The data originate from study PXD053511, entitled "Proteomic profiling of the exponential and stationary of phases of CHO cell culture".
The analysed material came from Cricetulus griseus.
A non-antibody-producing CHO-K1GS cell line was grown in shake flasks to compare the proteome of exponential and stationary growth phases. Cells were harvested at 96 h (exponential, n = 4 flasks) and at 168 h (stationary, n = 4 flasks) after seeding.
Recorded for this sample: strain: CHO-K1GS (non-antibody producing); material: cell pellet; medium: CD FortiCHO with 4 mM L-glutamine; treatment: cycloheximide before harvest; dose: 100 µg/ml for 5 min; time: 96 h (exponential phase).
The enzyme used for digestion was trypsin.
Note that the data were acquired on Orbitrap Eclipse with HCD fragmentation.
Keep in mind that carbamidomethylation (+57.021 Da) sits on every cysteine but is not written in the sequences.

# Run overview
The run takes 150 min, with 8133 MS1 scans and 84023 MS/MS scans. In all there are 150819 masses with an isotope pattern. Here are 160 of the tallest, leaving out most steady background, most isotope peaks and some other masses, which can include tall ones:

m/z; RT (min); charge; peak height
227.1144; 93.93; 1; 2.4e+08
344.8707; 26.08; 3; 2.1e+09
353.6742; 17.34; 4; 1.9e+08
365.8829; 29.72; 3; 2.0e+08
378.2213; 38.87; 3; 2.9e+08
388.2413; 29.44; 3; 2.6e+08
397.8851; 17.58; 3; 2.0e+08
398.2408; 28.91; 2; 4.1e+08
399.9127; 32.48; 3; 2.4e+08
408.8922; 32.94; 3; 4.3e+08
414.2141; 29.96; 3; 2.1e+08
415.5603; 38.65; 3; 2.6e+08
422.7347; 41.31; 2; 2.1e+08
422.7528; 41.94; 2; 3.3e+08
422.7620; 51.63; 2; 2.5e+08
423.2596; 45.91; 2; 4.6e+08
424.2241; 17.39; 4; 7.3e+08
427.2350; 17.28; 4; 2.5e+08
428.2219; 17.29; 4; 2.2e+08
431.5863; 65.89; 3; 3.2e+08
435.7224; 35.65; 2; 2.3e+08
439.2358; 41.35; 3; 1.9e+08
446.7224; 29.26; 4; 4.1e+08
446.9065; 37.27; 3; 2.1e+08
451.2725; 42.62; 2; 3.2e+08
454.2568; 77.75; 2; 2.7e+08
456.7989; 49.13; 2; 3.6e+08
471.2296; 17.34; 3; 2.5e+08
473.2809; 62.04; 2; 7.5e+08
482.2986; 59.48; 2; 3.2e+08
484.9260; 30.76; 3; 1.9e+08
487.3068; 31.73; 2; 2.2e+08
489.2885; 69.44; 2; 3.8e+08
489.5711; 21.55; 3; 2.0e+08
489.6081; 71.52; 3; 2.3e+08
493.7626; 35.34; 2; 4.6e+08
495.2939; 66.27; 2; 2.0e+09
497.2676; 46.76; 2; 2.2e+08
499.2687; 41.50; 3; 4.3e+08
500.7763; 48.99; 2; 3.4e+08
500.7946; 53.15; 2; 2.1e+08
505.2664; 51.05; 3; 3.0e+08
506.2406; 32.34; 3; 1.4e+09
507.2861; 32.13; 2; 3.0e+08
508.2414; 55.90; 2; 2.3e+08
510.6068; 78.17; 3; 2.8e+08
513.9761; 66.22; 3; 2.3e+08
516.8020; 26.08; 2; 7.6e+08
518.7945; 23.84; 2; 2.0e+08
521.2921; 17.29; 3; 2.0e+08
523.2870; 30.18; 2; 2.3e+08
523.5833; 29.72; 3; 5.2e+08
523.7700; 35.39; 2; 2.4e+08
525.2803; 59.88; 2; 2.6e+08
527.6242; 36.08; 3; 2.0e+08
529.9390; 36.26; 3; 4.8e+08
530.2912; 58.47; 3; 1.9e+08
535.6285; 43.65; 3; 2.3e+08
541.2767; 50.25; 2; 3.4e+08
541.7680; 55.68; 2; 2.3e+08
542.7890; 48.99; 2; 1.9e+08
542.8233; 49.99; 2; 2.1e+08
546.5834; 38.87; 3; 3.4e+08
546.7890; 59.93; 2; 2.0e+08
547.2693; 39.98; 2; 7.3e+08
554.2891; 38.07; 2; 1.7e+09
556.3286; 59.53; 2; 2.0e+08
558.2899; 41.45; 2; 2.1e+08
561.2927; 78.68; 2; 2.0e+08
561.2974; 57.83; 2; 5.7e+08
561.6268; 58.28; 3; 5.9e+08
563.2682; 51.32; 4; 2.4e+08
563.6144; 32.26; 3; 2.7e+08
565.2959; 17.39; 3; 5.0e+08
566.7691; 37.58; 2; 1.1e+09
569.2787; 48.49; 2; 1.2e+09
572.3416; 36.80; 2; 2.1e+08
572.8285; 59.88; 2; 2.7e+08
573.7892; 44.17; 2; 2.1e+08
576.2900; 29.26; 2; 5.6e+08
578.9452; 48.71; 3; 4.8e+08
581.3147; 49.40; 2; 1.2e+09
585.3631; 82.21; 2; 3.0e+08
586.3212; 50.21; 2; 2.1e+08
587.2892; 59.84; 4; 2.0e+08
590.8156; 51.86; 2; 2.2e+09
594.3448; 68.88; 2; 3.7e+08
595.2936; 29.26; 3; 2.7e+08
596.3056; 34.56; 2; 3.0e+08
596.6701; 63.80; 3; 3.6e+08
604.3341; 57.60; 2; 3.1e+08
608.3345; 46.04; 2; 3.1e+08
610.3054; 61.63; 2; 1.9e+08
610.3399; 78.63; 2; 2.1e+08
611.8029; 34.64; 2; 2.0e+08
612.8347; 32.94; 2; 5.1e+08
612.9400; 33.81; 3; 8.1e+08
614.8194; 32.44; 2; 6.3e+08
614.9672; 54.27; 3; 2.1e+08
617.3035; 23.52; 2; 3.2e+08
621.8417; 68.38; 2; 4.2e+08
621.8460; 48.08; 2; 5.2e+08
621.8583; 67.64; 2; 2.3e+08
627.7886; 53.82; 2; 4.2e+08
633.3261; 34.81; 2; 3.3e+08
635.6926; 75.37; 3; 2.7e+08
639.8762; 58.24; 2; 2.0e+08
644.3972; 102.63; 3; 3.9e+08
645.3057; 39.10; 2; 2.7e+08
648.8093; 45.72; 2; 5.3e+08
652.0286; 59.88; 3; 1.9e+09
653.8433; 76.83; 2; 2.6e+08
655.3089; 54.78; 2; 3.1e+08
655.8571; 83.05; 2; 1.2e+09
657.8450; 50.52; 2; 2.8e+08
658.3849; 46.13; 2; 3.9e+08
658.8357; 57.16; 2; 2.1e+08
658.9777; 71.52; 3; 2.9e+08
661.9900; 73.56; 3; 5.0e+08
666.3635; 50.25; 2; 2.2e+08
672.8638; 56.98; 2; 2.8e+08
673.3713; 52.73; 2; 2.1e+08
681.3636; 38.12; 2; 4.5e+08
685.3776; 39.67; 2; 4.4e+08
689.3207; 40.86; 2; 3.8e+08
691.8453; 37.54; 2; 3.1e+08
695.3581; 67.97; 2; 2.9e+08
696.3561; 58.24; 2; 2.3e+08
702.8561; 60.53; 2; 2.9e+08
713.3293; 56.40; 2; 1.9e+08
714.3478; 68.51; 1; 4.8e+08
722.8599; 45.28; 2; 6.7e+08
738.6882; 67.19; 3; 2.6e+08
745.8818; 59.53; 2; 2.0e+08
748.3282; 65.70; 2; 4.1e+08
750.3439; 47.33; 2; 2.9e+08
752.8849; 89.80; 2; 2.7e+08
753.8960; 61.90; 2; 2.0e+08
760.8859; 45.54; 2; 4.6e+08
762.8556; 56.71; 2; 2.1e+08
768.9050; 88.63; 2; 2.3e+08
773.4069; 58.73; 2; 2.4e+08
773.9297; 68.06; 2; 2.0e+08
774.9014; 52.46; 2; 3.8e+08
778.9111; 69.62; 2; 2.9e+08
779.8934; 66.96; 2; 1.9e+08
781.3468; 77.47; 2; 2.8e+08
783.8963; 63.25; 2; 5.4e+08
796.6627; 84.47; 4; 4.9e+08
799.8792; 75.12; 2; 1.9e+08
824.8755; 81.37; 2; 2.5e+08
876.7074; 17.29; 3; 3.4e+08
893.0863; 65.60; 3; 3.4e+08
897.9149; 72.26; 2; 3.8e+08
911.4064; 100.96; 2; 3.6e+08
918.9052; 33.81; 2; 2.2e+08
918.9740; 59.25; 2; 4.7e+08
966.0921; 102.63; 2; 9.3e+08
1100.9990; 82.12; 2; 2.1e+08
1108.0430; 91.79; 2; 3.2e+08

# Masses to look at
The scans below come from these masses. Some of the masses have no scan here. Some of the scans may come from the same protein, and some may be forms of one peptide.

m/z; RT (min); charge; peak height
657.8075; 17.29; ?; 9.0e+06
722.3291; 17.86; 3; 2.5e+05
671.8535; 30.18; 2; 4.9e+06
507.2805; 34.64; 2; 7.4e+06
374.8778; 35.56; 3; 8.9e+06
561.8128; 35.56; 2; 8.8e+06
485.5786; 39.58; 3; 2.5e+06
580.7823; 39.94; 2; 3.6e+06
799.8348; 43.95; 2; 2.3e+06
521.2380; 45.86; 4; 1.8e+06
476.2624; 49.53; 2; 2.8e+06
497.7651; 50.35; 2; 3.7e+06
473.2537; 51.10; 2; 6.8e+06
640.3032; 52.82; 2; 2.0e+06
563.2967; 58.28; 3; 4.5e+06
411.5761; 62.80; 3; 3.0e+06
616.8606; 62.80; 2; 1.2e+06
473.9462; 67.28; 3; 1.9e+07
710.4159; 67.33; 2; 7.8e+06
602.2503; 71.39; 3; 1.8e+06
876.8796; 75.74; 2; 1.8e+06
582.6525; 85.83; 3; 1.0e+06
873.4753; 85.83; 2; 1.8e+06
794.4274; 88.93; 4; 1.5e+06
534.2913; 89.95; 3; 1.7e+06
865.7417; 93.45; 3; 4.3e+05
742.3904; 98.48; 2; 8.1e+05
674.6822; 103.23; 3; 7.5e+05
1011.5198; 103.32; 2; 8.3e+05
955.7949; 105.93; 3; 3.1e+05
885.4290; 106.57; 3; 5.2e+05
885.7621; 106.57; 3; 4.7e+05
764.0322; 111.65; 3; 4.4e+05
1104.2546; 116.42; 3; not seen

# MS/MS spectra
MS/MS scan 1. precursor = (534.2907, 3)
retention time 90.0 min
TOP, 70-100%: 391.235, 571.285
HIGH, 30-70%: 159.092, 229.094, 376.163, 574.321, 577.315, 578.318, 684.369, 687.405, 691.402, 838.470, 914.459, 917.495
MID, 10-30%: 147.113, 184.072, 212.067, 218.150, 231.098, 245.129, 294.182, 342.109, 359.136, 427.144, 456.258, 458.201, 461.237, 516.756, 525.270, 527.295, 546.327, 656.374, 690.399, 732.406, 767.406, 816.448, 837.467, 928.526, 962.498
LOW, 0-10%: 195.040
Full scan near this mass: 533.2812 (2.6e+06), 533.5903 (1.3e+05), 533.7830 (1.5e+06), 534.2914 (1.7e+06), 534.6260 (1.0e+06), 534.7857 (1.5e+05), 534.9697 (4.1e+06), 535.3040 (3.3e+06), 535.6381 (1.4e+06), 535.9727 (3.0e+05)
Peak assignments: y1+ +K at 147.113; y2+ +A at 218.150; y4+ +NE at 461.237; y5+ +L at 574.321; y6+ +L at 687.405; y7+ +E at 816.448; y8+ +T at 917.495; b4+ at 458.201; b5+ +L at 571.285; b6+ +I at 684.369; b8+ +TE at 914.459; b7-H2O+ at 767.406; a6+ at 656.374
Suggested sequence: ARDDLITELLNEAK
Estimated confidence: confident
Alternative assignments: none
Source protein: ATPase, H+ transporting, lysosomal V1 subunit E1 (Atp6v1e1, A0A8C2MES9)

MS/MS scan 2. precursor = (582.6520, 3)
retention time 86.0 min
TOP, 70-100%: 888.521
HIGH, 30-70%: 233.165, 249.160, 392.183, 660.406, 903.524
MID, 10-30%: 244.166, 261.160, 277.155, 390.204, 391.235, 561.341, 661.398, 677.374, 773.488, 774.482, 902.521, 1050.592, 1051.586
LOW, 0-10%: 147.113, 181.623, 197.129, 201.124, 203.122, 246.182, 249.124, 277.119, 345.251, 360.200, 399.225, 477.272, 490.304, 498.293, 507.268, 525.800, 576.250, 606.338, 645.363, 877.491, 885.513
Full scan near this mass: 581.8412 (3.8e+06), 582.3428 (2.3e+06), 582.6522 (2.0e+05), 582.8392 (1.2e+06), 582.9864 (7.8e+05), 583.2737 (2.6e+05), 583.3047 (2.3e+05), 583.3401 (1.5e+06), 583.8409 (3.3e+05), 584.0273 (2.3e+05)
Peak assignments: y3+ +GQR at 360.200; y4+ +F at 507.268; y5+ +V at 606.338; y6+ +A at 677.374; y8+ +SL at 877.491; a2+ at 203.122
Suggested sequence: MVPVSVQQSLAVFGQR
Estimated confidence: fairly confident
Alternative assignments: none
Source protein: Programmed cell death 6-interacting protein (I79_004454, G3H2N6)
Probably mixed in: LYDIVAVFPK (2+), giving y1+ at 147.113; y2+ at 244.166; b2+ at 277.155; y3+ at 391.235; b3+ at 392.183; y4+ at 490.304; y5+ at 561.341; y6+ at 660.406; y8+ at 888.521; y9+ at 1051.586

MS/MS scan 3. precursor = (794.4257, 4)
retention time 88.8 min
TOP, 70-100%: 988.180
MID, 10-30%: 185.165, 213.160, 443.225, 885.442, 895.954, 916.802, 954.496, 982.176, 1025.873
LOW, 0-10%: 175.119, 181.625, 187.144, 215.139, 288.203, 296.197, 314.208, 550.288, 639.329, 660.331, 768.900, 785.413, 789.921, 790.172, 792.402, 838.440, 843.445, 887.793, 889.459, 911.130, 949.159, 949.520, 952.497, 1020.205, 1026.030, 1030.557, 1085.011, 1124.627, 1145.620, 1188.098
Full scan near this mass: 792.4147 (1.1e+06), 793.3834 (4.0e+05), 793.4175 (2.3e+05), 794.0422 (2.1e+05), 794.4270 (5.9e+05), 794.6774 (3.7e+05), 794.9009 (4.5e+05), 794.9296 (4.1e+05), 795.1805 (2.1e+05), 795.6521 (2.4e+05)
Peak assignments: y1+ +R at 175.119; y2+ +I at 288.203; y5+ +NEE at 660.331; y7+ +PQ at 885.442; y7++ at 443.225; y11++ at 639.329; y14++ +LER at 838.440; y15++ +D at 895.954; y16++ +L at 952.497; y17++ +F at 1026.030; y22+++ at 887.793; y23+++ +S at 916.802; y24+++ +L at 954.496; y25+++ +T at 988.180; y26+++ +L at 1025.873; b2+ +VL at 213.160; b3+ +T at 314.208; b10+ at 1124.627; b16++ at 949.520; b20++ at 1145.620; b3-H2O+ at 296.197; a2+ at 185.165; precursor-H2O++++ at 789.921; precursor-NH3++++ at 790.172; internal LT-CO at 187.144; internal LT at 215.139
Suggested sequence: VLTLSERPLDFLDLERPPPTPQNEEIR
Estimated confidence: confident
Alternative assignments: none
Source protein: Mitochondrial fission factor (Mff, A0A9J7J7F7)

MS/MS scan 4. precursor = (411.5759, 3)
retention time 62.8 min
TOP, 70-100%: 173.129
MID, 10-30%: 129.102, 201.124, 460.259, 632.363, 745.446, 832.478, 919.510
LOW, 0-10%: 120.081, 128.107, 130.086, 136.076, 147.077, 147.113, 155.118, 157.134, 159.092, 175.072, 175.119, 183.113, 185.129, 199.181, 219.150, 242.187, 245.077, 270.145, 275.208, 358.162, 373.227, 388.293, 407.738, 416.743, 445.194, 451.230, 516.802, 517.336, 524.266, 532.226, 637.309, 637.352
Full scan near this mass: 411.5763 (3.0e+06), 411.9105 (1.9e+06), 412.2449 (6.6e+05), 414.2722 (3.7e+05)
Peak assignments: y1+ +K at 147.113; y2+ +K at 275.208; y3+ +L at 388.293; y4+ +E at 517.336; y5+ +D at 632.363; y6+ +L at 745.446; y6++ at 373.227; y7+ +S at 832.478; y7++ at 416.743; y8+ +S at 919.510; y8++ at 460.259; y9++ +L at 516.802; b2+ +SL at 201.124; y1-H2O+ at 129.102; y1-NH3+ at 130.086; y7-H2O++ at 407.738; b2-H2O+ at 183.113; a2+ at 173.129; internal SS-CO at 147.077; internal SS at 175.072; internal LK at 242.187; internal DE at 245.077; internal LDE at 358.162; internal SLDE at 445.194
Suggested sequence: SLLSSLDELKK
Estimated confidence: confident
Alternative assignments: none
Source protein: Programmed cell death 6-interacting protein (I79_004454, G3H2N6)

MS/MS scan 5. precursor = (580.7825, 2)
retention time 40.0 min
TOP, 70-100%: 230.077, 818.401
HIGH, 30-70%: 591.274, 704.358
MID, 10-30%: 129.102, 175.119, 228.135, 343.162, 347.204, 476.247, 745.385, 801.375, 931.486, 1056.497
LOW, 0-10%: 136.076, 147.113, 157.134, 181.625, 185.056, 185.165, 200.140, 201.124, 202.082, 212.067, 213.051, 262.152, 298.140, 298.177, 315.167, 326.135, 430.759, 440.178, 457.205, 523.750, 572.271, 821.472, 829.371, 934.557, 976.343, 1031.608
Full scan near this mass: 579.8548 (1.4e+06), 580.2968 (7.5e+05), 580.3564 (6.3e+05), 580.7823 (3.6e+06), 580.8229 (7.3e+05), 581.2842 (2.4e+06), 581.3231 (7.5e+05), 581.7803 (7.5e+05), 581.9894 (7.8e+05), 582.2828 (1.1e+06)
Peak assignments: y1+ +R at 175.119; y3+ +AT at 347.204; y4+ +E at 476.247; y5+ +D at 591.274; y6+ +I at 704.358; y7+ +N at 818.401; y8+ +I at 931.486; b2+ +DN at 230.077; b3+ +I at 343.162; b4+ +N at 457.205; y7-NH3+ at 801.375; b2-H2O+ at 212.067; b2-NH3+ at 213.051; b3-NH3+ at 326.135; b4-NH3+ at 440.178; a2+ at 202.082; a3+ at 315.167; precursor-NH3++ at 572.271; internal NI-CO at 200.140; internal NI at 228.135
Suggested sequence: DNINIDEATR
Estimated confidence: confident
Alternative assignments: none
Source protein: Ras-related protein Rab (Rab32, G3I7B3)

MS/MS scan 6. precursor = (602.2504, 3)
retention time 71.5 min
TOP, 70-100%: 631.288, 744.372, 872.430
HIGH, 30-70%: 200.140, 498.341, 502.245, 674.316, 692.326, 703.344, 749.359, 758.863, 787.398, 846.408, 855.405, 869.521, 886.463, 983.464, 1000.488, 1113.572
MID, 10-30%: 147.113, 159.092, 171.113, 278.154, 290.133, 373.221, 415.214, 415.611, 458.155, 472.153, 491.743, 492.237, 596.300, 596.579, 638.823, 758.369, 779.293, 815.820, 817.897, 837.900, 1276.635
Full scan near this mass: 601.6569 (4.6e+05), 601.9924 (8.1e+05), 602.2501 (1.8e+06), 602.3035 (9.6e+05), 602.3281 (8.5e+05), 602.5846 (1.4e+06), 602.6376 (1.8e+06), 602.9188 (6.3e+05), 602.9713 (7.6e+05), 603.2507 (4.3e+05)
Peak assignments: y6+ at 749.359; precursor-NH3+++ at 596.579
Suggested sequence: SCQMEFGESIMSENR
Estimated confidence: tentative
Alternative assignments: none
Source protein: Dual specificity phosphatase 16 (Dusp16, A0A8C2MNA8), if the peptide is right
Probably mixed in: LGTQEYLQQLESHMK (3+), giving y1+ at 147.113; b2+ at 171.113; y2+ at 278.154; y3+ at 415.214; y4+ at 502.245; y5+ at 631.288; b6+ at 692.326; y6+ at 744.372; y7+ at 872.430; y8+ at 1000.488; y9+ at 1113.572; y10+ at 1276.635

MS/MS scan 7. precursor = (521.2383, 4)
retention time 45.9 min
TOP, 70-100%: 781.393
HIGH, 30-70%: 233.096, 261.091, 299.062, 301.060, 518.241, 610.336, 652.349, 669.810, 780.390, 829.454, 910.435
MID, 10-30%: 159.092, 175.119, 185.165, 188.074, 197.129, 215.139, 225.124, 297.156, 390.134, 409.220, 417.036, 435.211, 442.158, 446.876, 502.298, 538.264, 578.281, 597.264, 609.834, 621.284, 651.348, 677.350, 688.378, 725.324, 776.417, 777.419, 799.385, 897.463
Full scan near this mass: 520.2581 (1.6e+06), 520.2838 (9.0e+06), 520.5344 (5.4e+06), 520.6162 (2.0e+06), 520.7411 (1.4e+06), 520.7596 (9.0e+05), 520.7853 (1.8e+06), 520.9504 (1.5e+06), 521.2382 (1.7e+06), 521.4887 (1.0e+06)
Peak assignments: y7+ at 897.463; y10++ +DDN at 621.284; y11++ +P at 669.810; y11+++ at 446.876; y5-H2O+ at 651.348; y5-NH3+ at 652.349; y12-H2O++ at 725.324; b2-H2O+ at 225.124; b5-H2O+ at 597.264; a2+ at 215.139; internal PDDN at 442.158; imm(W) at 159.092
Suggested sequence: ELEGWEPDDNPMQEHKK
Estimated confidence: tentative
Alternative assignments: none
Source protein: Baculoviral IAP repeat-containing protein 5 (Birc5, A0A9J7GBQ7), if the peptide is right
Probably mixed in: MEEIESFR (2+), giving y1+ at 175.119; b2+ at 261.091; b3+ at 390.134; y3+ at 409.220; y4+ at 538.264; y6+ at 780.390

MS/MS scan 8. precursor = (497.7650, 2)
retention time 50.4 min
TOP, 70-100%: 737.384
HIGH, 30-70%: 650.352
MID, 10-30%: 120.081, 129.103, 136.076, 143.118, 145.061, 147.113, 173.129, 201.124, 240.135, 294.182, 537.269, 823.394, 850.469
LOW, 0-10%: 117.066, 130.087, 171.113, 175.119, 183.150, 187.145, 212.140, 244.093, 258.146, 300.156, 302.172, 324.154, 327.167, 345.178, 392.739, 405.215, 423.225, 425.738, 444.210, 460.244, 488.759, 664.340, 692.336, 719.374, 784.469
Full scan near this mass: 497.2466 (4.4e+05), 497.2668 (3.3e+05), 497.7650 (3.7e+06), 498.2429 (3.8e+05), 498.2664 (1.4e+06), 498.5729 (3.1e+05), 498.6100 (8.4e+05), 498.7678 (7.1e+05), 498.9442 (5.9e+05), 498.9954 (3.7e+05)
Peak assignments: y1+ +K at 147.113; y2+ +F at 294.182; y3+ +E at 423.225; y4+ +N at 537.269; y5+ +I at 650.352; y6+ +S at 737.384; y7+ +L at 850.469; y7++ at 425.738; b2+ +GS at 145.061; b3+ +L at 258.146; b4+ +S at 345.178; y1-H2O+ at 129.103; y1-NH3+ at 130.087; y3-H2O+ at 405.215; y6-H2O+ at 719.374; y8-H2O++ at 460.244; b3-H2O+ at 240.135; b4-H2O+ at 327.167; a2+ at 117.066; precursor-H2O++ at 488.759; internal SL-CO at 173.129; internal SL at 201.124; internal NE at 244.093; internal SINE at 444.210; imm(F) at 120.081
Suggested sequence: GSLSINEFK
Estimated confidence: confident
Alternative assignments: none
Source protein: Protein S100-A13 (H671_1g1490, A0A061IR84)

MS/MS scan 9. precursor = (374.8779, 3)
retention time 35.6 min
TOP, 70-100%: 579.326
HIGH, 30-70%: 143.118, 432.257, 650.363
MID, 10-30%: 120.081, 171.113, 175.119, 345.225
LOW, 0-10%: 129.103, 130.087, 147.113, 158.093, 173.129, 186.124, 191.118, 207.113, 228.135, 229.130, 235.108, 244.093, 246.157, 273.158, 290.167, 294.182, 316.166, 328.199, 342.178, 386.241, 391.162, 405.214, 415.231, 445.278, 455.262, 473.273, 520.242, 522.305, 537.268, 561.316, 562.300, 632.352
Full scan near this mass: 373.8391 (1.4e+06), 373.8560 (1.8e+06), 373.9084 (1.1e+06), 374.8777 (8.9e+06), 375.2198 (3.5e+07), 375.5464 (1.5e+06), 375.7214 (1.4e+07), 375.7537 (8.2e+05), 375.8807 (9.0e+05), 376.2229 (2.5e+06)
Against scan 8, the neutral mass is about 128.10 Da heavier. Shared peaks include that scan's y1+, y2+ and y4+. Shifted by that mass: scan 8's b2+ to 273.158 (b3+ here), b3+ to 386.241 (b4+ here), b4+ to 473.273 (b5+ here).
Peak assignments: y1+ +K at 147.113; y2+ +F at 294.182; y4+ +NE at 537.268; b2+ +KG at 186.124; b3+ +S at 273.158; b4+ +L at 386.241; b5+ +S at 473.273; y1-H2O+ at 129.103; y1-NH3+ at 130.087; y3-H2O+ at 405.214; y4-NH3+ at 520.242; b5-H2O+ at 455.262; b5-H2O++ at 228.135; a5+ at 445.278; internal NEF at 391.162; imm(F) at 120.081
Suggested sequence: KGSLSINEFK
Estimated confidence: confident
Alternative assignments: none
Source protein: Protein S100-A13 (H671_1g1490, A0A061IR84)
Probably mixed in: VAFSVAR (2+), giving b2+ at 171.113; y1+ at 175.119; y2+ at 246.157; y3+ at 345.225; y4+ at 432.257; y5+ at 579.326; y6+ at 650.363

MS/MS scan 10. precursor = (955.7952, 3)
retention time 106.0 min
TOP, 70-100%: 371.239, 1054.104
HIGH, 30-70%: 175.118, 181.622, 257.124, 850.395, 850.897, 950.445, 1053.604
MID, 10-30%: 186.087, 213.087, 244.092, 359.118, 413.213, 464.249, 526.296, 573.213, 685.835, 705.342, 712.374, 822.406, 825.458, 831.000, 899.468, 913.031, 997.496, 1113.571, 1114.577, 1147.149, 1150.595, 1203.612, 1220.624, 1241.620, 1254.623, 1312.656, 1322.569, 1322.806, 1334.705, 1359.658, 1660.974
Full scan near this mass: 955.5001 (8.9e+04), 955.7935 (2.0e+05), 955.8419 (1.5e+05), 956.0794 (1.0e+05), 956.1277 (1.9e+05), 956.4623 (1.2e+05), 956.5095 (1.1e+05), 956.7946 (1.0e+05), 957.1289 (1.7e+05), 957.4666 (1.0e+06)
Peak assignments: y1+ +R at 175.118; y3+ +PV at 371.239; y7+ at 899.468; y9+ +DV at 1113.571; y10+ +Q at 1241.620; y11+ +A at 1312.656; b2+ +GQ at 186.087; b3+ +A at 257.124; y17-NH3++ at 950.445; y9+ 13C at 1114.577
Suggested sequence: GQAFPDYVAAFGNSQAQDVQDWVPVR
Estimated confidence: fairly confident
Alternative assignments: none
Source protein: Dedicator of cytokinesis protein 6 (H671_4g12334, A0A061I4C6)

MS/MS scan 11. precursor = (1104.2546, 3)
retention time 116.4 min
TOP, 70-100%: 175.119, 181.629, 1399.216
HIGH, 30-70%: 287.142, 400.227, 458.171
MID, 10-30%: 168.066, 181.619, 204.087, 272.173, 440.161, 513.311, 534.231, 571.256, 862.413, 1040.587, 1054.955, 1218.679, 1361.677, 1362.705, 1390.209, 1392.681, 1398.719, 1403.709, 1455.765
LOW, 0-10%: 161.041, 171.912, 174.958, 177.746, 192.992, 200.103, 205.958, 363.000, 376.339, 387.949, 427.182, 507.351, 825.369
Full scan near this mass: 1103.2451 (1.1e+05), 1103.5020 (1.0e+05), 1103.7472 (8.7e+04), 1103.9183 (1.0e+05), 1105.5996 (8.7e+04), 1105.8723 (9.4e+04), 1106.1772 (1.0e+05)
Peak assignments: nothing assigned
Suggested sequence: no confident match

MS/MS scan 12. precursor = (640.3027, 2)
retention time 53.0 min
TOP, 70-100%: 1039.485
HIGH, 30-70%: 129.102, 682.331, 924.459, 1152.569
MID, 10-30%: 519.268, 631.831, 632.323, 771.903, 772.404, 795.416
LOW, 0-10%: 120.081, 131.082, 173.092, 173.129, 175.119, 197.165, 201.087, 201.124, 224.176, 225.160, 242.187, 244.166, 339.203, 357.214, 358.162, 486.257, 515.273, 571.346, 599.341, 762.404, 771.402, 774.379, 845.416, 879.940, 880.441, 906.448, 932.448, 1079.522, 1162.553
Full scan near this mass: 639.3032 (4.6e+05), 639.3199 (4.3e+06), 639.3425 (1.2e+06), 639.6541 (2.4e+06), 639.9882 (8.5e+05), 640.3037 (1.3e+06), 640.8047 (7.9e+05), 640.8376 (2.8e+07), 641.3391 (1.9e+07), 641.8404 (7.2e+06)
Peak assignments: y2+ +PK at 244.166; y7+ at 774.379; y8+ +A at 845.416; y9+ +S at 932.448; y10+ +F at 1079.522; b2+ +AE at 201.087; y1-H2O+ at 129.102; a2+ at 173.092; imm(F) at 120.081
Suggested sequence: AEFSAGASWEPK
Estimated confidence: fairly confident
Alternative assignments: none
Source protein: ADP-ribosylation factor-like protein 6-interacting protein 6 isoform X3 (Arl6ip6, A0A9J7JKV4)
Probably mixed in: KLDELYGTWR (2+), giving y1+ at 175.119; b2+ at 242.187; b3+ at 357.214; b4+ at 486.257; y4+ at 519.268; b5+ at 599.341; y5+ at 682.331; b6+ at 762.404; y6+ at 795.416; y7+ at 924.459; y8+ at 1039.485; y9+ at 1152.569

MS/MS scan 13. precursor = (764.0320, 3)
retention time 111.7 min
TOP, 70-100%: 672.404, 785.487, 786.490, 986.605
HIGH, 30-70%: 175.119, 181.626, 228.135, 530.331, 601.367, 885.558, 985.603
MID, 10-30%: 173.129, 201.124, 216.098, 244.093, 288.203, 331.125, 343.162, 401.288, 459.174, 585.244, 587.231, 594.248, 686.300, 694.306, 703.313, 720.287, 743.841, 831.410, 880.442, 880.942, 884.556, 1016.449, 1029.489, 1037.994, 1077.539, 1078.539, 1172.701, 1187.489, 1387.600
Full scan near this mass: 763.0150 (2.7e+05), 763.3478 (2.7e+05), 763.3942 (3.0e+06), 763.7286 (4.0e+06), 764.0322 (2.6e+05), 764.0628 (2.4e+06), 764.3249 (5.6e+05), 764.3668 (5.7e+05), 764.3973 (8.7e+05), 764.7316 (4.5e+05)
Peak assignments: nothing assigned
Suggested sequence: unassigned
Seems to contain ions of: VQDDEVGDGTTSVTVLAAELLR (3+), giving y1+ at 175.119; b2+ at 228.135; y2+ at 288.203; b3+ at 343.162; y3+ at 401.288; y4+ at 530.331; b5+ at 587.231; y5+ at 601.367; y6+ at 672.404; b6+ at 686.300; y7+ at 785.487; y8+ at 884.556; y9+ at 985.603

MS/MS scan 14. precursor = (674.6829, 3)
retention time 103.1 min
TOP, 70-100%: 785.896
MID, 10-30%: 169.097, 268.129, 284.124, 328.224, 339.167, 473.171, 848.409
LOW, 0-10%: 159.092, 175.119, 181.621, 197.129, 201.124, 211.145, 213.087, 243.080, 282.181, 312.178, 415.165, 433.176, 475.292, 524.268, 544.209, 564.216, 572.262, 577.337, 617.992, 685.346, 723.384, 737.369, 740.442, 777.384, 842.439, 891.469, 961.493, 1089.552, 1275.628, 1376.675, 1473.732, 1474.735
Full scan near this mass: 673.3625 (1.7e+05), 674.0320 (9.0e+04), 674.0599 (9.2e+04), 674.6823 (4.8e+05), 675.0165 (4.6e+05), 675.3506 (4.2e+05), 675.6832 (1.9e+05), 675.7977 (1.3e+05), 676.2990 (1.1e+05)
Peak assignments: y1+ +R at 175.119; y2+ +H at 312.178; y4+ +ME at 572.262; y5+ +L at 685.346; y6+ +Y at 848.409; y7+ +L at 961.493; y8+ +Q at 1089.552; y9+ +W at 1275.628; y10+ +T at 1376.675; y11+ +P at 1473.732; y11++ at 737.369; y12++ +P at 785.896; y13++ +L at 842.439; y15+++ +PA at 617.992; b3+ +[Acetyl]-GAP at 268.129; b4+ +A at 339.167; y12-NH3++ at 777.384; internal AP at 169.097; internal LP at 211.145; internal PAL at 282.181; internal PALPPT at 577.337; internal PPTWQL at 723.384; imm(W) at 159.092; y11+ 13C at 1474.735
Suggested sequence: [Acetyl]-GAPALPPTWQLYLMEHR
Estimated confidence: confident
Alternative assignments: none
Source protein: Baculoviral IAP repeat-containing protein 5 (Birc5, A0A9J7GBQ7)

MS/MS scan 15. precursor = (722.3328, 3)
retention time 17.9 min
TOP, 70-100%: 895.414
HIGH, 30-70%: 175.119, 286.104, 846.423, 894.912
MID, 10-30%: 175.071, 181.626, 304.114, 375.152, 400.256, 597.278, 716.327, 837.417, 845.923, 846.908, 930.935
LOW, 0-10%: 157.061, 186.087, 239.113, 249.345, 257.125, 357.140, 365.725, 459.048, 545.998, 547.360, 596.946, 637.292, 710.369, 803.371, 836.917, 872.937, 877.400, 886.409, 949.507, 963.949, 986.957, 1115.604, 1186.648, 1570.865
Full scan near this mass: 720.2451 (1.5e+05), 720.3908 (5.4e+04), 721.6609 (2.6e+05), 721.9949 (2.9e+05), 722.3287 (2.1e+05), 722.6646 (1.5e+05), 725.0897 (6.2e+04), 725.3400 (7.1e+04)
Peak assignments: nothing assigned
Suggested sequence: unidentified

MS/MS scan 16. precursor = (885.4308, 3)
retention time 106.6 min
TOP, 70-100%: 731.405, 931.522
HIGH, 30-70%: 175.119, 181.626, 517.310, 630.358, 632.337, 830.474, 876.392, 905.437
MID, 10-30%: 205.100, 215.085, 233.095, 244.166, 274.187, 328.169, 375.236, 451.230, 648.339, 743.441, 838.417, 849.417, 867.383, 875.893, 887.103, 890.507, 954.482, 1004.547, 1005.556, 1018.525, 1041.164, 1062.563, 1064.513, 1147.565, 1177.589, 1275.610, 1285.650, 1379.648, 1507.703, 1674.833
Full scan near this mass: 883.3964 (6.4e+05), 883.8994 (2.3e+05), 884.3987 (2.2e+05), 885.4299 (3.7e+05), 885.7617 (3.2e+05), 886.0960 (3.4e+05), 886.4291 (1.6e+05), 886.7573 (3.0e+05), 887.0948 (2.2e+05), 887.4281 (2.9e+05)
Peak assignments: y1+ +R at 175.119; y3+ +SL at 375.236; y5+ +AA at 517.310; y6+ +D at 632.337; y7+ +V at 731.405; y8+ +V at 830.474; y9+ +T at 931.522; y10+ +M at 1062.563; y11+ +D at 1177.589; y13+ +SD at 1379.648; y15+ +GA at 1507.703; b6+ at 648.339; b9+ +DAA at 905.437; b10+ +I at 1018.525; b11+ +E at 1147.565; internal MT-CO at 205.100; internal MT-H2O at 215.085; internal MT at 233.095
Suggested sequence: YGISNIDAAIEGASDDMTVVDAASLR
Estimated confidence: confident
Alternative assignments: none
Source protein: Mitochondrial fission factor (Mff, A0A9J7J7F7)

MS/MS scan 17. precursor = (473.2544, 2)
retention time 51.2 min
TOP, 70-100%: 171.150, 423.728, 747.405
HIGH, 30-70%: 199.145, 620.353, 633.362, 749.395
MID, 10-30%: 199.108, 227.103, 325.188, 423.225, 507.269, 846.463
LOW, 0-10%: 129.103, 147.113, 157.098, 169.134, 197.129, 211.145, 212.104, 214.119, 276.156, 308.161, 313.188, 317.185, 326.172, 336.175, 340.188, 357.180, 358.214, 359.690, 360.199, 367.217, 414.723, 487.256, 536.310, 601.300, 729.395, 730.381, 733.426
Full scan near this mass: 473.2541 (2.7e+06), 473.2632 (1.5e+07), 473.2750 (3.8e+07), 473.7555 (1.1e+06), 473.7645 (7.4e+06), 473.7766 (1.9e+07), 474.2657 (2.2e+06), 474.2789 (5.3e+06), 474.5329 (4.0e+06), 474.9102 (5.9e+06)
Peak assignments: y1+ +K at 147.113; y2+ +E at 276.156; y4+ +NP at 487.256; y1-H2O+ at 129.103
Suggested sequence: TTQKNPEK
Estimated confidence: tentative
Alternative assignments: none
Source protein: Ribonuclease A-domain domain-containing protein (A0A8C2LI61), if the peptide is right
Probably mixed in: VPELFANR (2+), giving b2+ at 197.129; b3+ at 326.172; y3+ at 360.199; y4+ at 507.269; y5+ at 620.353; y6+ at 749.395

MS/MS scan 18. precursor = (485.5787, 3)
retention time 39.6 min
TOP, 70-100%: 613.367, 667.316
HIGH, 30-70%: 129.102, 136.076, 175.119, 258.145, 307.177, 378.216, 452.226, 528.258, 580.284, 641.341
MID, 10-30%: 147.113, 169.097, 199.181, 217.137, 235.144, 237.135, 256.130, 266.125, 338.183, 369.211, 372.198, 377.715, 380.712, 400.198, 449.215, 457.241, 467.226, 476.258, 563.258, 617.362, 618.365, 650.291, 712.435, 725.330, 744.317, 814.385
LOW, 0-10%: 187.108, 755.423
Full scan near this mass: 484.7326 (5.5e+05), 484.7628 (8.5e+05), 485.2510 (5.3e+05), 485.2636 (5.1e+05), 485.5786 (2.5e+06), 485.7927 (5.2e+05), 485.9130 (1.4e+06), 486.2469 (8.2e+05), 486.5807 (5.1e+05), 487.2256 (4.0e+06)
Peak assignments: y1+ +R at 175.119; y2+ +Y at 338.183; y3+ +N at 452.226; y4+ +Q at 580.284; y5+ +S at 667.316; y6+ +F at 814.385; b3+ +YVH at 400.198; b4+ +Q at 528.258; b5+ +L at 641.341; y4-NH3+ at 563.258; y5-NH3+ at 650.291; a2+ at 235.144; internal VH at 237.135; internal HQ at 266.125; imm(Y) at 136.076
Suggested sequence: YVHQLFSQNYR
Estimated confidence: confident
Alternative assignments: none
Source protein: Ras-related protein Rab (Rab32, G3I7B3)

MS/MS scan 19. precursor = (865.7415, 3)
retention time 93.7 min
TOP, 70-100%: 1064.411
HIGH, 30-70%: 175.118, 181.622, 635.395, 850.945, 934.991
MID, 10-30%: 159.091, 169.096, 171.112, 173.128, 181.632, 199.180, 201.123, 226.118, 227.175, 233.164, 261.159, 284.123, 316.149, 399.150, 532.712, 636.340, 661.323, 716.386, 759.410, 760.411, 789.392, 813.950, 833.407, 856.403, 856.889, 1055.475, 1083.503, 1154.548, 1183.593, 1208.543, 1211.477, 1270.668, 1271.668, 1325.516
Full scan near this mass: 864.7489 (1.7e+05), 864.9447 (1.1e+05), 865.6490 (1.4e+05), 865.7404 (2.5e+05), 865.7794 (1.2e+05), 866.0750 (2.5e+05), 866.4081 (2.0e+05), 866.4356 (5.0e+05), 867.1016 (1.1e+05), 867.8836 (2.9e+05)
Peak assignments: y9+ at 1064.411; y9++ at 532.712; y10+ +F at 1211.477; y11+ +N at 1325.516; b2+ +FL at 261.159; b6+ at 716.386; b11+ at 1270.668; a2+ at 233.164
Suggested sequence: FLVENILANQQNFPSEENDMDK
Estimated confidence: tentative
Alternative assignments: none
Source protein: Ras-related protein Rab (Rab32, G3I7B3), if the peptide is right

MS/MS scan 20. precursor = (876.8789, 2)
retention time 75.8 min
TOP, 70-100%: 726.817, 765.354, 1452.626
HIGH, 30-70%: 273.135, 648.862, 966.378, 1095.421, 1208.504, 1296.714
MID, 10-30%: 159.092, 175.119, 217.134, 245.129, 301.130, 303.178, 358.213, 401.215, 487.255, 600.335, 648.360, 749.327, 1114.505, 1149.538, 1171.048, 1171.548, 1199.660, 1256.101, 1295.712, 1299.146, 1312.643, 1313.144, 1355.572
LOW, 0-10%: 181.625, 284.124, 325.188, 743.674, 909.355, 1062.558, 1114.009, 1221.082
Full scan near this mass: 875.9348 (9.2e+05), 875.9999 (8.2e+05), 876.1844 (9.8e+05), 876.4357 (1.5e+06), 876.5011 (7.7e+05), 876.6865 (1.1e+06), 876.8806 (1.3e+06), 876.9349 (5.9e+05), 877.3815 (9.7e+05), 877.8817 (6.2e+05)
Peak assignments: y1+ +R at 175.119; y3+ +PE at 401.215; y6+ +SCT at 749.327; y7+ +C at 909.355; y8+ +G at 966.378; y9+ +E at 1095.421; y10+ +L at 1208.504; y11+ +F at 1355.572; y12+ +P at 1452.626; y12++ at 726.817; b2+ +NW at 301.130; a2+ at 273.135; internal PF-CO at 217.134; internal PF at 245.129; internal PFL at 358.213; internal PFLE at 487.255; imm(W) at 159.092
Suggested sequence: NWPFLEGCSCTPER
Estimated confidence: confident
Alternative assignments: none
Source protein: Baculoviral IAP repeat-containing protein 5 (Birc5, A0A9J7GBQ7)

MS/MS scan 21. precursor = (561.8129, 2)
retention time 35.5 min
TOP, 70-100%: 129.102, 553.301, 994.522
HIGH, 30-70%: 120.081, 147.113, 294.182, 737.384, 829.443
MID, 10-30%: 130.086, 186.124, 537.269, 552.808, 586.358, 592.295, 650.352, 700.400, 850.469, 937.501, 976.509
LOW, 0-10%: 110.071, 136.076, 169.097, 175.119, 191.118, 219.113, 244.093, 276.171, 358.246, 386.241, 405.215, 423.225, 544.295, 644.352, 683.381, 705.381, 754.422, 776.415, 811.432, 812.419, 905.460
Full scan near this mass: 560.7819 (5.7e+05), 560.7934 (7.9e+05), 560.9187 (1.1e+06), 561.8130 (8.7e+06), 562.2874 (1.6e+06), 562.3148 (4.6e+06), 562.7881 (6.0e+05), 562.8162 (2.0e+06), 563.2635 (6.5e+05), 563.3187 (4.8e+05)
The same neutral mass as scan 9, in a different charge state and at about the same time. Shared peaks include scan 9's b2+, b4+, y1+, y2+ and y4+.
Peak assignments: y1+ +K at 147.113; y2+ +F at 294.182; y3+ +E at 423.225; y4+ +N at 537.269; y5+ +I at 650.352; y6+ +S at 737.384; y7+ +L at 850.469; y8+ +S at 937.501; y9+ +G at 994.522; b2+ +KG at 186.124; b4+ +SL at 386.241; b6+ +SI at 586.358; b7+ +N at 700.400; b8+ +E at 829.443; b9+ +F at 976.509; y1-H2O+ at 129.102; y1-NH3+ at 130.086; y2-H2O+ at 276.171; y3-H2O+ at 405.215; b2-NH3+ at 169.097; b7-NH3+ at 683.381; b8-H2O+ at 811.432; b8-NH3+ at 812.419; a4+ at 358.246; precursor-H2O++ at 552.808; precursor-NH3++ at 553.301; internal NE at 244.093; imm(F) at 120.081
Suggested sequence: KGSLSINEFK
Estimated confidence: confident
Alternative assignments: none
Source protein: Protein S100-A13 (H671_1g1490, A0A061IR84)

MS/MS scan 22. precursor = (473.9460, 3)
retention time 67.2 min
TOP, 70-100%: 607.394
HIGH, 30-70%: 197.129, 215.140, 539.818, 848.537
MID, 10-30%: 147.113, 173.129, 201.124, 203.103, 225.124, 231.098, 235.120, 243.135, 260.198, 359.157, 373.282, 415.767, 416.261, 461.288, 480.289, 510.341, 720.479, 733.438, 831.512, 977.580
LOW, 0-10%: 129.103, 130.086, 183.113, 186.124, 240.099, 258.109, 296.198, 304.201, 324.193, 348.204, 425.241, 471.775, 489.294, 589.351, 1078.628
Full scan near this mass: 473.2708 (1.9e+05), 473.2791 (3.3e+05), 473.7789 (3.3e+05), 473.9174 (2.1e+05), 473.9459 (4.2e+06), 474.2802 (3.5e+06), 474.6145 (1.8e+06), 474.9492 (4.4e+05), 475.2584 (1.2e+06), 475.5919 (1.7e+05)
Peak assignments: y1+ +K at 147.113; y2+ +L at 260.198; y3+ +L at 373.282; y4+ +H at 510.341; y5+ +P at 607.394; y5++ at 304.201; y6+ +L at 720.479; y7+ +Q at 848.537; y8+ +E at 977.580; y8++ at 489.294; y9+ +T at 1078.628; y9++ at 539.818; y10++ +V at 589.351; b2+ +EL at 243.135; y1-H2O+ at 129.103; y1-NH3+ at 130.086; y7-NH3+ at 831.512; y7-NH3++ at 416.261; y8-H2O++ at 480.289; b2-H2O+ at 225.124; b3-H2O+ at 324.193; b4-H2O+ at 425.241; a2+ at 215.140; internal VT-CO at 173.129; internal VT-H2O at 183.113; internal VT at 201.124; internal TE-CO at 203.103; internal TE at 231.098; internal PH at 235.120; internal EQ-H2O at 240.099; internal EQ at 258.109; internal LPH at 348.204; internal TEQ at 359.157; internal LPHL at 461.288
Suggested sequence: ELVTEQLPHLLK
Estimated confidence: confident
Alternative assignments: none
Source protein: Protein S100-A13 (H671_1g1490, A0A061IR84)

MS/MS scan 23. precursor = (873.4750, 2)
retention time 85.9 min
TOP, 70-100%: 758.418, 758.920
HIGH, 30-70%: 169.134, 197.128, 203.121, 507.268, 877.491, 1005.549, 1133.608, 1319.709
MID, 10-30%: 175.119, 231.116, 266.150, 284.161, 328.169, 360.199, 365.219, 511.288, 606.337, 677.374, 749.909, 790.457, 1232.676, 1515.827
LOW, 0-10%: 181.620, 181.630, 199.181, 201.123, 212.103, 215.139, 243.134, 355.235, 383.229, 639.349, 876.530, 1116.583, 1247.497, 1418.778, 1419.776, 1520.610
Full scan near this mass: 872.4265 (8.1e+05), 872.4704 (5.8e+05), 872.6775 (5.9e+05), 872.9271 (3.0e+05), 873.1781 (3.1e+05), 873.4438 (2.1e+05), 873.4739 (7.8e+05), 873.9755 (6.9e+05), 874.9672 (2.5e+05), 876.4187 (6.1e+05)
The same neutral mass as scan 2, in a different charge state and at about the same time. Shared peaks include that scan's y3+, y4+, y5+, y6+ and y8+.
Peak assignments: y1+ +R at 175.119; y3+ +GQ at 360.199; y4+ +F at 507.268; y5+ +V at 606.337; y6+ +A at 677.374; y7+ +L at 790.457; y8+ +S at 877.491; y9+ +Q at 1005.549; y10+ +Q at 1133.608; y11+ +V at 1232.676; y12+ +S at 1319.709; y13+ +V at 1418.778; y14+ +P at 1515.827; y14++ at 758.418; b2+ +MV at 231.116; b3+ +P at 328.169; y10-NH3+ at 1116.583; y14-NH3++ at 749.909; a2+ at 203.121; internal VP-CO at 169.134; internal VP at 197.128; internal SL at 201.123; internal PVS-H2O at 266.150; internal PVS at 284.161; internal VPVS at 383.229; internal PVSVQ at 511.288; internal PVSVQQ at 639.349; y14++ 13C at 758.920; y13+ 13C at 1419.776
Suggested sequence: MVPVSVQQSLAVFGQR
Estimated confidence: confident
Alternative assignments: none
Source protein: Programmed cell death 6-interacting protein (I79_004454, G3H2N6)

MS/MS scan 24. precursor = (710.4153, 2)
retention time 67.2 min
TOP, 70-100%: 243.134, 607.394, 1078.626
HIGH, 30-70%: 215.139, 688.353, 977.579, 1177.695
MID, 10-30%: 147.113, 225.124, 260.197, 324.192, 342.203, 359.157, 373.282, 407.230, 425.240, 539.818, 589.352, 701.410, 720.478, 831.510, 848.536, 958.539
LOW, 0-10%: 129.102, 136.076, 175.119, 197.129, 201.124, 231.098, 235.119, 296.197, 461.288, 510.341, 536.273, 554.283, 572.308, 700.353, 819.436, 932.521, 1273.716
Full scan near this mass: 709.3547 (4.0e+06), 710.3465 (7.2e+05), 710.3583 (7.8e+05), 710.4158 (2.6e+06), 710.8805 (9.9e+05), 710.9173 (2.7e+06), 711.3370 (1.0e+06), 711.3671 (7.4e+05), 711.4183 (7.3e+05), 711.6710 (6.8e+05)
Same neutral mass as scan 22, at another charge and at about the same time. Recurring here: that scan's y4+, y5+, y6+, y7+, y8+, y9+, y9++ and y10++.
Peak assignments: y1+ +K at 147.113; y2+ +L at 260.197; y3+ +L at 373.282; y4+ +H at 510.341; y5+ +P at 607.394; y6+ +L at 720.478; y7+ +Q at 848.536; y8+ +E at 977.579; y9+ +T at 1078.626; y9++ at 539.818; y10+ +V at 1177.695; y10++ at 589.352; b2+ +EL at 243.134; b3+ +V at 342.203; b6+ +TEQ at 700.353; b11+ at 1273.716; y1-H2O+ at 129.102; y7-NH3+ at 831.510; b2-H2O+ at 225.124; b3-H2O+ at 324.192; b4-H2O+ at 425.240; b5-H2O+ at 554.283; b10-NH3++ at 572.308; a2+ at 215.139; precursor-H2O++ at 701.410; internal VT at 201.124; internal TE at 231.098; internal PH at 235.119; internal TEQ at 359.157; internal LPHL at 461.288
Suggested sequence: ELVTEQLPHLLK
Estimated confidence: confident
Alternative assignments: none
Source protein: Protein S100-A13 (H671_1g1490, A0A061IR84)

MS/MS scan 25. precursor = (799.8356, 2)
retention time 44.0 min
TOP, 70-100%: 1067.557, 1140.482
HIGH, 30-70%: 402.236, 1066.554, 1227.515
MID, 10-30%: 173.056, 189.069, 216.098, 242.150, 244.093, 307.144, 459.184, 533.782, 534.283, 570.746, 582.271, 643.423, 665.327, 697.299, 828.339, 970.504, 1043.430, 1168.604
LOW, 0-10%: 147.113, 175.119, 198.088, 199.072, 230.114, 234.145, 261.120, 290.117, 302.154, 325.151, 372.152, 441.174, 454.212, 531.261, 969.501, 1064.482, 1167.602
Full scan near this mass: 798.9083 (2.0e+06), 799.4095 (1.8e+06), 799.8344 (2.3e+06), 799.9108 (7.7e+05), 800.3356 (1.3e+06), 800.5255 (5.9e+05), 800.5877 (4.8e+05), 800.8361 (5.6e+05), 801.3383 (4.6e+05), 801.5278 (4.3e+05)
Peak assignments: y1+ +K at 147.113; y2+ +C at 307.144; y3+ +F at 454.212; y4+ +Q at 582.271; y5+ +D at 697.299; y6+ +M at 828.339; y8+ +SQ at 1043.430; y9+ +P at 1140.482; y9++ at 570.746; y10+ +S at 1227.515; b2+ +DG at 173.056; b3+ +A at 244.093; b4+ +Q at 372.152; b5+ +S at 459.184; y2-NH3+ at 290.117; b5-H2O+ at 441.174; a3+ at 216.098
Suggested sequence: DGAQSPSQMDQFCK
Estimated confidence: confident
Alternative assignments: none
Source protein: Ras-related protein Rab (Rab32, G3I7B3)
Probably mixed in: GMLQTPPEQNVPASK (2+), giving b2+ at 189.069; y2+ at 234.145; b3+ at 302.154; y4+ at 402.236; b5+ at 531.261; y9+ at 969.501; y10+ at 1066.554; y11+ at 1167.602

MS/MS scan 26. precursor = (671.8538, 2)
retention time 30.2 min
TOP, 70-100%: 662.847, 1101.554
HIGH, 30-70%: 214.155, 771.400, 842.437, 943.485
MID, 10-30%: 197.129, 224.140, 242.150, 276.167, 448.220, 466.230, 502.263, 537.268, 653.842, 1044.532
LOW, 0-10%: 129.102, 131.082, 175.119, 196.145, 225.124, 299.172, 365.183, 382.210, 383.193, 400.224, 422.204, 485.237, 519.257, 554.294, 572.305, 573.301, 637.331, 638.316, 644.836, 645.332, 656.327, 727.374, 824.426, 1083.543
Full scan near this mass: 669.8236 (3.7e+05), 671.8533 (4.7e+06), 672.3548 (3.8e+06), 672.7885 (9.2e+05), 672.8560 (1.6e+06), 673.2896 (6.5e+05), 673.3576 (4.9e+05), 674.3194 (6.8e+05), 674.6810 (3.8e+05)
Peak assignments: y1+ +R at 175.119; y2+ +T at 276.167; y4+ +PE at 502.263; y5+ +A at 573.301; y7+ +TP at 771.400; y8+ +A at 842.437; y9+ +T at 943.485; y10+ +T at 1044.532; y11+ +G at 1101.554; b2+ +QL at 242.150; b3+ +G at 299.172; b6+ +TTA at 572.305; y4-NH3+ at 485.237; y11-H2O+ at 1083.543; b2-H2O+ at 224.140; b2-NH3+ at 225.124; b4-H2O+ at 382.210; b4-NH3+ at 383.193; b6-H2O+ at 554.294; b7-NH3+ at 656.327; a2+ at 214.155; precursor-H2O++ at 662.847
Suggested sequence: QLGTTATPAPETR
Estimated confidence: confident
Alternative assignments: none
Source protein: Ras-related protein Rab (Rab32, G3I7B3)

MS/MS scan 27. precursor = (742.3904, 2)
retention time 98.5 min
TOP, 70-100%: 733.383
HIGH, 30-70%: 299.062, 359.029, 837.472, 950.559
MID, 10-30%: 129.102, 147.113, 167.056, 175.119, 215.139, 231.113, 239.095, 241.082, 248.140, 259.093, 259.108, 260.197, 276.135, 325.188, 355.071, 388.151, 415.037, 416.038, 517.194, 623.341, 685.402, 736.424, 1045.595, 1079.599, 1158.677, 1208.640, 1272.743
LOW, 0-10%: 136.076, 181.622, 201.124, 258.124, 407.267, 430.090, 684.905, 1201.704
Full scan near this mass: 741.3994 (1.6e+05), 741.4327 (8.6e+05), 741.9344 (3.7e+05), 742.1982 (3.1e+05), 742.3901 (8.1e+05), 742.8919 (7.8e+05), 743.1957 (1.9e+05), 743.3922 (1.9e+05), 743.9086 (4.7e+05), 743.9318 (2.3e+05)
Peak assignments: y1+ +K at 147.113; y2+ +L at 260.197; y3+ +F at 407.267; y5+ +SE at 623.341; y6+ +L at 736.424; y7+ +T at 837.472; y8+ +L at 950.559; y9+ +E at 1079.599; y10+ +E at 1208.640; b2+ +QF at 276.135; y1-H2O+ at 129.102; b2-H2O+ at 258.124; b2-NH3+ at 259.108; b3-NH3+ at 388.151; b4-NH3+ at 517.194; a2+ at 248.140; precursor-H2O++ at 733.383; internal LS at 201.124; internal LT at 215.139; internal EE-H2O at 241.082; internal EE at 259.093
Suggested sequence: QFEELTLSEFLK
Estimated confidence: confident
Alternative assignments: none
Source protein: Baculoviral IAP repeat-containing protein 5 (Birc5, A0A9J7GBQ7)

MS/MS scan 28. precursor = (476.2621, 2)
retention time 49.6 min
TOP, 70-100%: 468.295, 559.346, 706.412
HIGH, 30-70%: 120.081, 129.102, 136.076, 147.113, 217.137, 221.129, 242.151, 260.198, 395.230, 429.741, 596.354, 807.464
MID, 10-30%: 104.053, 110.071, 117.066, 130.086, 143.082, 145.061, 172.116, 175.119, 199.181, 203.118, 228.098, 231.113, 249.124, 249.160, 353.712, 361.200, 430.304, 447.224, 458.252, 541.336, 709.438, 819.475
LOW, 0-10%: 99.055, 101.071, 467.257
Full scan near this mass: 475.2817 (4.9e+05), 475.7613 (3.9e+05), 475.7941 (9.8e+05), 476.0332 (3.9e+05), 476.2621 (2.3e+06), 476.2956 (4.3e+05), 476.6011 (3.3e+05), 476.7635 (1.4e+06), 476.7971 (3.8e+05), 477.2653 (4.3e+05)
Peak assignments: y1+ +K at 147.113; y2+ +L at 260.198; y4+ +AV at 430.304; y5+ +E at 559.346; y6+ +F at 706.412; y6++ at 353.712; y7+ +T at 807.464; b2+ +GS at 145.061; y1-H2O+ at 129.102; y1-NH3+ at 130.086; y5-H2O+ at 541.336; y7-H2O++ at 395.230; b3-H2O+ at 228.098; a2+ at 117.066; precursor-H2O++ at 467.257; internal TF-CO at 221.129; internal TF-H2O at 231.113; internal TF at 249.124; internal FEAV at 447.224; imm(F) at 120.081
Suggested sequence: GSTFEAVLK
Estimated confidence: confident
Alternative assignments: none
Source protein: Ras-related protein Rab (Rab32, G3I7B3)
Probably mixed in: AGLLQPPVR (2+), giving y1+ at 175.119; b3+ at 242.151; y4+ at 468.295; y5+ at 596.354; y6+ at 709.438

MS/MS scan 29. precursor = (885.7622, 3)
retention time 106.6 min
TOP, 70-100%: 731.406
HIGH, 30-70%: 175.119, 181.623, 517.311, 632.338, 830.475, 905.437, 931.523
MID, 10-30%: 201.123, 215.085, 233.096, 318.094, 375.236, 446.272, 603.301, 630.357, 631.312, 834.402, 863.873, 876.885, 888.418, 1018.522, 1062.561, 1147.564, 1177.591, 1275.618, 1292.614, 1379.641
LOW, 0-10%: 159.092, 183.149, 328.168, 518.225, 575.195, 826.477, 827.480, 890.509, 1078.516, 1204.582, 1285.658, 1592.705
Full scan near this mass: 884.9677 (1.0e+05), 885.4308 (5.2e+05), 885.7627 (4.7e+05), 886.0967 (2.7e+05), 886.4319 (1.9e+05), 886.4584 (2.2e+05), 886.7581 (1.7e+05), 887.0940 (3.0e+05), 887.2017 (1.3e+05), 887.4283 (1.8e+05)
Peak assignments: y1+ +R at 175.119; y3+ +SL at 375.236; y4+ +A at 446.272; y5+ +A at 517.311; y6+ +D at 632.338; y7+ +V at 731.406; y8+ +V at 830.475; y9+ +T at 931.523; y10+ +M at 1062.561; y11+ +D at 1177.591; y12+ +D at 1292.614; y13+ +S at 1379.641; b8+ at 834.402; b9+ +A at 905.437; b10+ +I at 1018.522; b11+ +E at 1147.564; b12+ +G at 1204.582; b13+ +A at 1275.618; b16+ +SDD at 1592.705; b5-NH3+ at 518.225; b6-NH3+ at 631.312; b9-NH3+ at 888.418; internal IS at 201.123; internal MT-H2O at 215.085; internal MT at 233.096; internal SDD at 318.094
Suggested sequence: YGISNIDAAIEGASDDMTVVDAASLR at M+1
Estimated confidence: confident
Alternative assignments: none
Source protein: Mitochondrial fission factor (Mff, A0A9J7J7F7)

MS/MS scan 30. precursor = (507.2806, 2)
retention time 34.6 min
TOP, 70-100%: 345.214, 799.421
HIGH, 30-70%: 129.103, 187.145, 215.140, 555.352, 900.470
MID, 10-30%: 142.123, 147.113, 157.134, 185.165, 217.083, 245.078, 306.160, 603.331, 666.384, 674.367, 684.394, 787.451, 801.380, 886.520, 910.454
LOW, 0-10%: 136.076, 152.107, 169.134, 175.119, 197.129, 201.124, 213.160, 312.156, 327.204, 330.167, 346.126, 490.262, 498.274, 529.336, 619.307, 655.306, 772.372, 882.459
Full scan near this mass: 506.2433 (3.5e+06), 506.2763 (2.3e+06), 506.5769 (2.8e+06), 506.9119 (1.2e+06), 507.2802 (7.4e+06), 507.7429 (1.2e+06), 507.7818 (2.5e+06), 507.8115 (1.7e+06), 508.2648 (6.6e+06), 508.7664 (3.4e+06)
Peak assignments: y1+ +K at 147.113; y3+ +PT at 345.214; y5+ +PL at 555.352; y6+ +E at 684.394; y7+ +D at 799.421; y8+ +T at 900.470; b2+ +LT at 215.140; b3+ +D at 330.167; y1-H2O+ at 129.103; y3-H2O+ at 327.204; y6-H2O+ at 666.384; y8-H2O+ at 882.459; b2-H2O+ at 197.129; b3-H2O+ at 312.156; a2+ at 187.145; precursor-H2O++ at 498.274; internal TD at 217.083; internal DE at 245.078; internal TDE at 346.126
Suggested sequence: LTDEPLPTK
Estimated confidence: confident
Alternative assignments: none
Source protein: Ras-related protein Rab (Rab32, G3I7B3)

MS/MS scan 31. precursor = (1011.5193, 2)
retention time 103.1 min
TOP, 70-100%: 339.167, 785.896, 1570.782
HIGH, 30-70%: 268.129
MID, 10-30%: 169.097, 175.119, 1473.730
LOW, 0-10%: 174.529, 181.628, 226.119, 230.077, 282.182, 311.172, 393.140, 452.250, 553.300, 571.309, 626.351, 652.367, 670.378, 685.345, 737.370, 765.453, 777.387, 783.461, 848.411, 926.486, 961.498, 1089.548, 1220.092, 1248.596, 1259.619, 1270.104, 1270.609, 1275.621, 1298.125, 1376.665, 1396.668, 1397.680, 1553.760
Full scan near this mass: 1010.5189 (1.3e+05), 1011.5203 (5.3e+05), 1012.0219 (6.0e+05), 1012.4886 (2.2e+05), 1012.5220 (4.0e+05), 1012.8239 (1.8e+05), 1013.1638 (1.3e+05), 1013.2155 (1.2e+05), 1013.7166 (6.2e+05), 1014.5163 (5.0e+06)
The same neutral mass as scan 14, in a different charge state and at about the same time. The peaks in common include scan 14's y5+, y6+, y7+, y8+, y9+, y11+, y11++ and y12++.
Peak assignments: y1+ +R at 175.119; y5+ at 685.345; y6+ +Y at 848.411; y7+ +L at 961.498; y8+ +Q at 1089.548; y9+ +W at 1275.621; y11+ +PT at 1473.730; y11++ at 737.370; y12+ +P at 1570.782; y12++ at 785.896; y15++ +PAL at 926.486; b3+ +[Acetyl]-GAP at 268.129; b4+ +A at 339.167; b5+ +L at 452.250; y12-NH3+ at 1553.760; y12-NH3++ at 777.387; a4+ at 311.172; internal AP at 169.097; internal PAL at 282.182
Suggested sequence: [Acetyl]-GAPALPPTWQLYLMEHR
Estimated confidence: confident
Alternative assignments: none
Source protein: Baculoviral IAP repeat-containing protein 5 (Birc5, A0A9J7GBQ7)

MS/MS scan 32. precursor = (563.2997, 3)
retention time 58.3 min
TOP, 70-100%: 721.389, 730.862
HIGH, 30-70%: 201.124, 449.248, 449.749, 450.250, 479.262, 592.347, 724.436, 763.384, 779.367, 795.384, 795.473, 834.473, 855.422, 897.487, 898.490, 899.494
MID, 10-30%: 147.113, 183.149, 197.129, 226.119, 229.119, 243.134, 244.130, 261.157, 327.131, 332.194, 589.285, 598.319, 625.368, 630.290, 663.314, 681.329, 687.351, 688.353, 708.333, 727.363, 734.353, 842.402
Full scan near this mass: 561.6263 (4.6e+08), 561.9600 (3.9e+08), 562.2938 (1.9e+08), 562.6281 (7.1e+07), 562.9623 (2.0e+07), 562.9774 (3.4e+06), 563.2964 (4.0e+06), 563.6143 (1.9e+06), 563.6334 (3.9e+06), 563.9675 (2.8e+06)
Peak assignments: nothing assigned
Suggested sequence: no peptide assigned
Seems to contain ions of: HGLPSSEAIAVVEHIK (3+), giving y1+ at 147.113; y5+ at 625.368; b7+ at 708.333; y6+ at 724.436; b8+ at 779.367; y7+ at 795.473

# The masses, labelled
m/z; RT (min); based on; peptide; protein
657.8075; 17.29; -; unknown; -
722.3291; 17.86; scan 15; unknown; -
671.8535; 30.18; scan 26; QLGTTATPAPETR; Rab32
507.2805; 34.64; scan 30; LTDEPLPTK; Rab32
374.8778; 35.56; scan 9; KGSLSINEFK; Protein S100-A13 (A0A061IR84)
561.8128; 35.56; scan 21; KGSLSINEFK; Protein S100-A13 (A0A061IR84)
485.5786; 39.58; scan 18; YVHQLFSQNYR; Rab32
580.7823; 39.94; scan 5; DNINIDEATR; Rab32
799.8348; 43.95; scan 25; DGAQSPSQMDQFCK; Rab32
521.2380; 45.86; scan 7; ELEGWEPDDNPMQEHKK (uncertain); Birc5, if the peptide is right
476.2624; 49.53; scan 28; GSTFEAVLK; Rab32
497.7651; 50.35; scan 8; GSLSINEFK; Protein S100-A13 (A0A061IR84)
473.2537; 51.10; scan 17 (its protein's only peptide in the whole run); TTQKNPEK (only a guess); Ribonuclease A-domain domain-containing protein (A0A8C2LI61), if the peptide is right (rests on one peptide)
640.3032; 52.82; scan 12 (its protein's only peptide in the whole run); AEFSAGASWEPK; Arl6ip6 (rests on one peptide)
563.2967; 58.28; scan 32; unknown; -
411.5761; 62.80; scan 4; SLLSSLDELKK; Programmed cell death 6-interacting protein (G3H2N6)
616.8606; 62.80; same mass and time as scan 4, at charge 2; SLLSSLDELKK; Programmed cell death 6-interacting protein (G3H2N6)
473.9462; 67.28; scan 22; ELVTEQLPHLLK; Protein S100-A13 (A0A061IR84)
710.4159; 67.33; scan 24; ELVTEQLPHLLK; Protein S100-A13 (A0A061IR84)
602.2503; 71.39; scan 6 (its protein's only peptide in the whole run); SCQMEFGESIMSENR (uncertain); Dusp16, if the peptide is right (rests on one peptide)
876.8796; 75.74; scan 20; NWPFLEGCSCTPER; Birc5
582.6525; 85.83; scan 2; MVPVSVQQSLAVFGQR; Programmed cell death 6-interacting protein (G3H2N6)
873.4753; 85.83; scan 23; MVPVSVQQSLAVFGQR; Programmed cell death 6-interacting protein (G3H2N6)
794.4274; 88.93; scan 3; VLTLSERPLDFLDLERPPPTPQNEEIR; Mff
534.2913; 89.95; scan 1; ARDDLITELLNEAK; Atp6v1e1
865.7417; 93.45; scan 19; FLVENILANQQNFPSEENDMDK (uncertain); Rab32, if the peptide is right
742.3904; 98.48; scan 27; QFEELTLSEFLK; Birc5
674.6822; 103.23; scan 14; [Acetyl]-GAPALPPTWQLYLMEHR; Birc5
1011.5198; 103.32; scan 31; [Acetyl]-GAPALPPTWQLYLMEHR; Birc5
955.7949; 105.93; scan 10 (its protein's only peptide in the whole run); GQAFPDYVAAFGNSQAQDVQDWVPVR; Dedicator of cytokinesis protein 6 (A0A061I4C6) (rests on one peptide)
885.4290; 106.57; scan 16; YGISNIDAAIEGASDDMTVVDAASLR; Mff
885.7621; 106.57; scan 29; YGISNIDAAIEGASDDMTVVDAASLR at M+1; Mff
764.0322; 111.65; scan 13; unknown; -
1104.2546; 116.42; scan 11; unknown; -

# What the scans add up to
- Scans 2, 4 and 23: 2 peptides of Programmed cell death 6-interacting protein (I79_004454, G3H2N6). These scans cover residues 358-373 and 554-564 of its 867 residues.
- Scans 3, 16 and 29: 2 peptides of Mitochondrial fission factor (Mff, A0A9J7J7F7). These scans cover residues 119-145 and 284-309 of its 354 residues.
- Scans 5, 18, 25, 26, 28 and 30: 6 peptides of Ras-related protein Rab (Rab32, G3I7B3). These scans cover residues 8-20, 43-53, 109-117, 148-161, 175-184 and 209-217 of its 223 residues. Scan 19 may belong here too.
- Scans 8, 9, 21, 22 and 24: 3 peptides of Protein S100-A13 (H671_1g1490, A0A061IR84). These scans cover residues 30-51 of its 234 residues.
- Scans 14, 20, 27 and 31: 3 peptides of Baculoviral IAP repeat-containing protein 5 (Birc5, A0A9J7GBQ7). These scans cover residues 2-18, 24-37 and 92-103 of its 142 residues. Scan 7 may belong here too.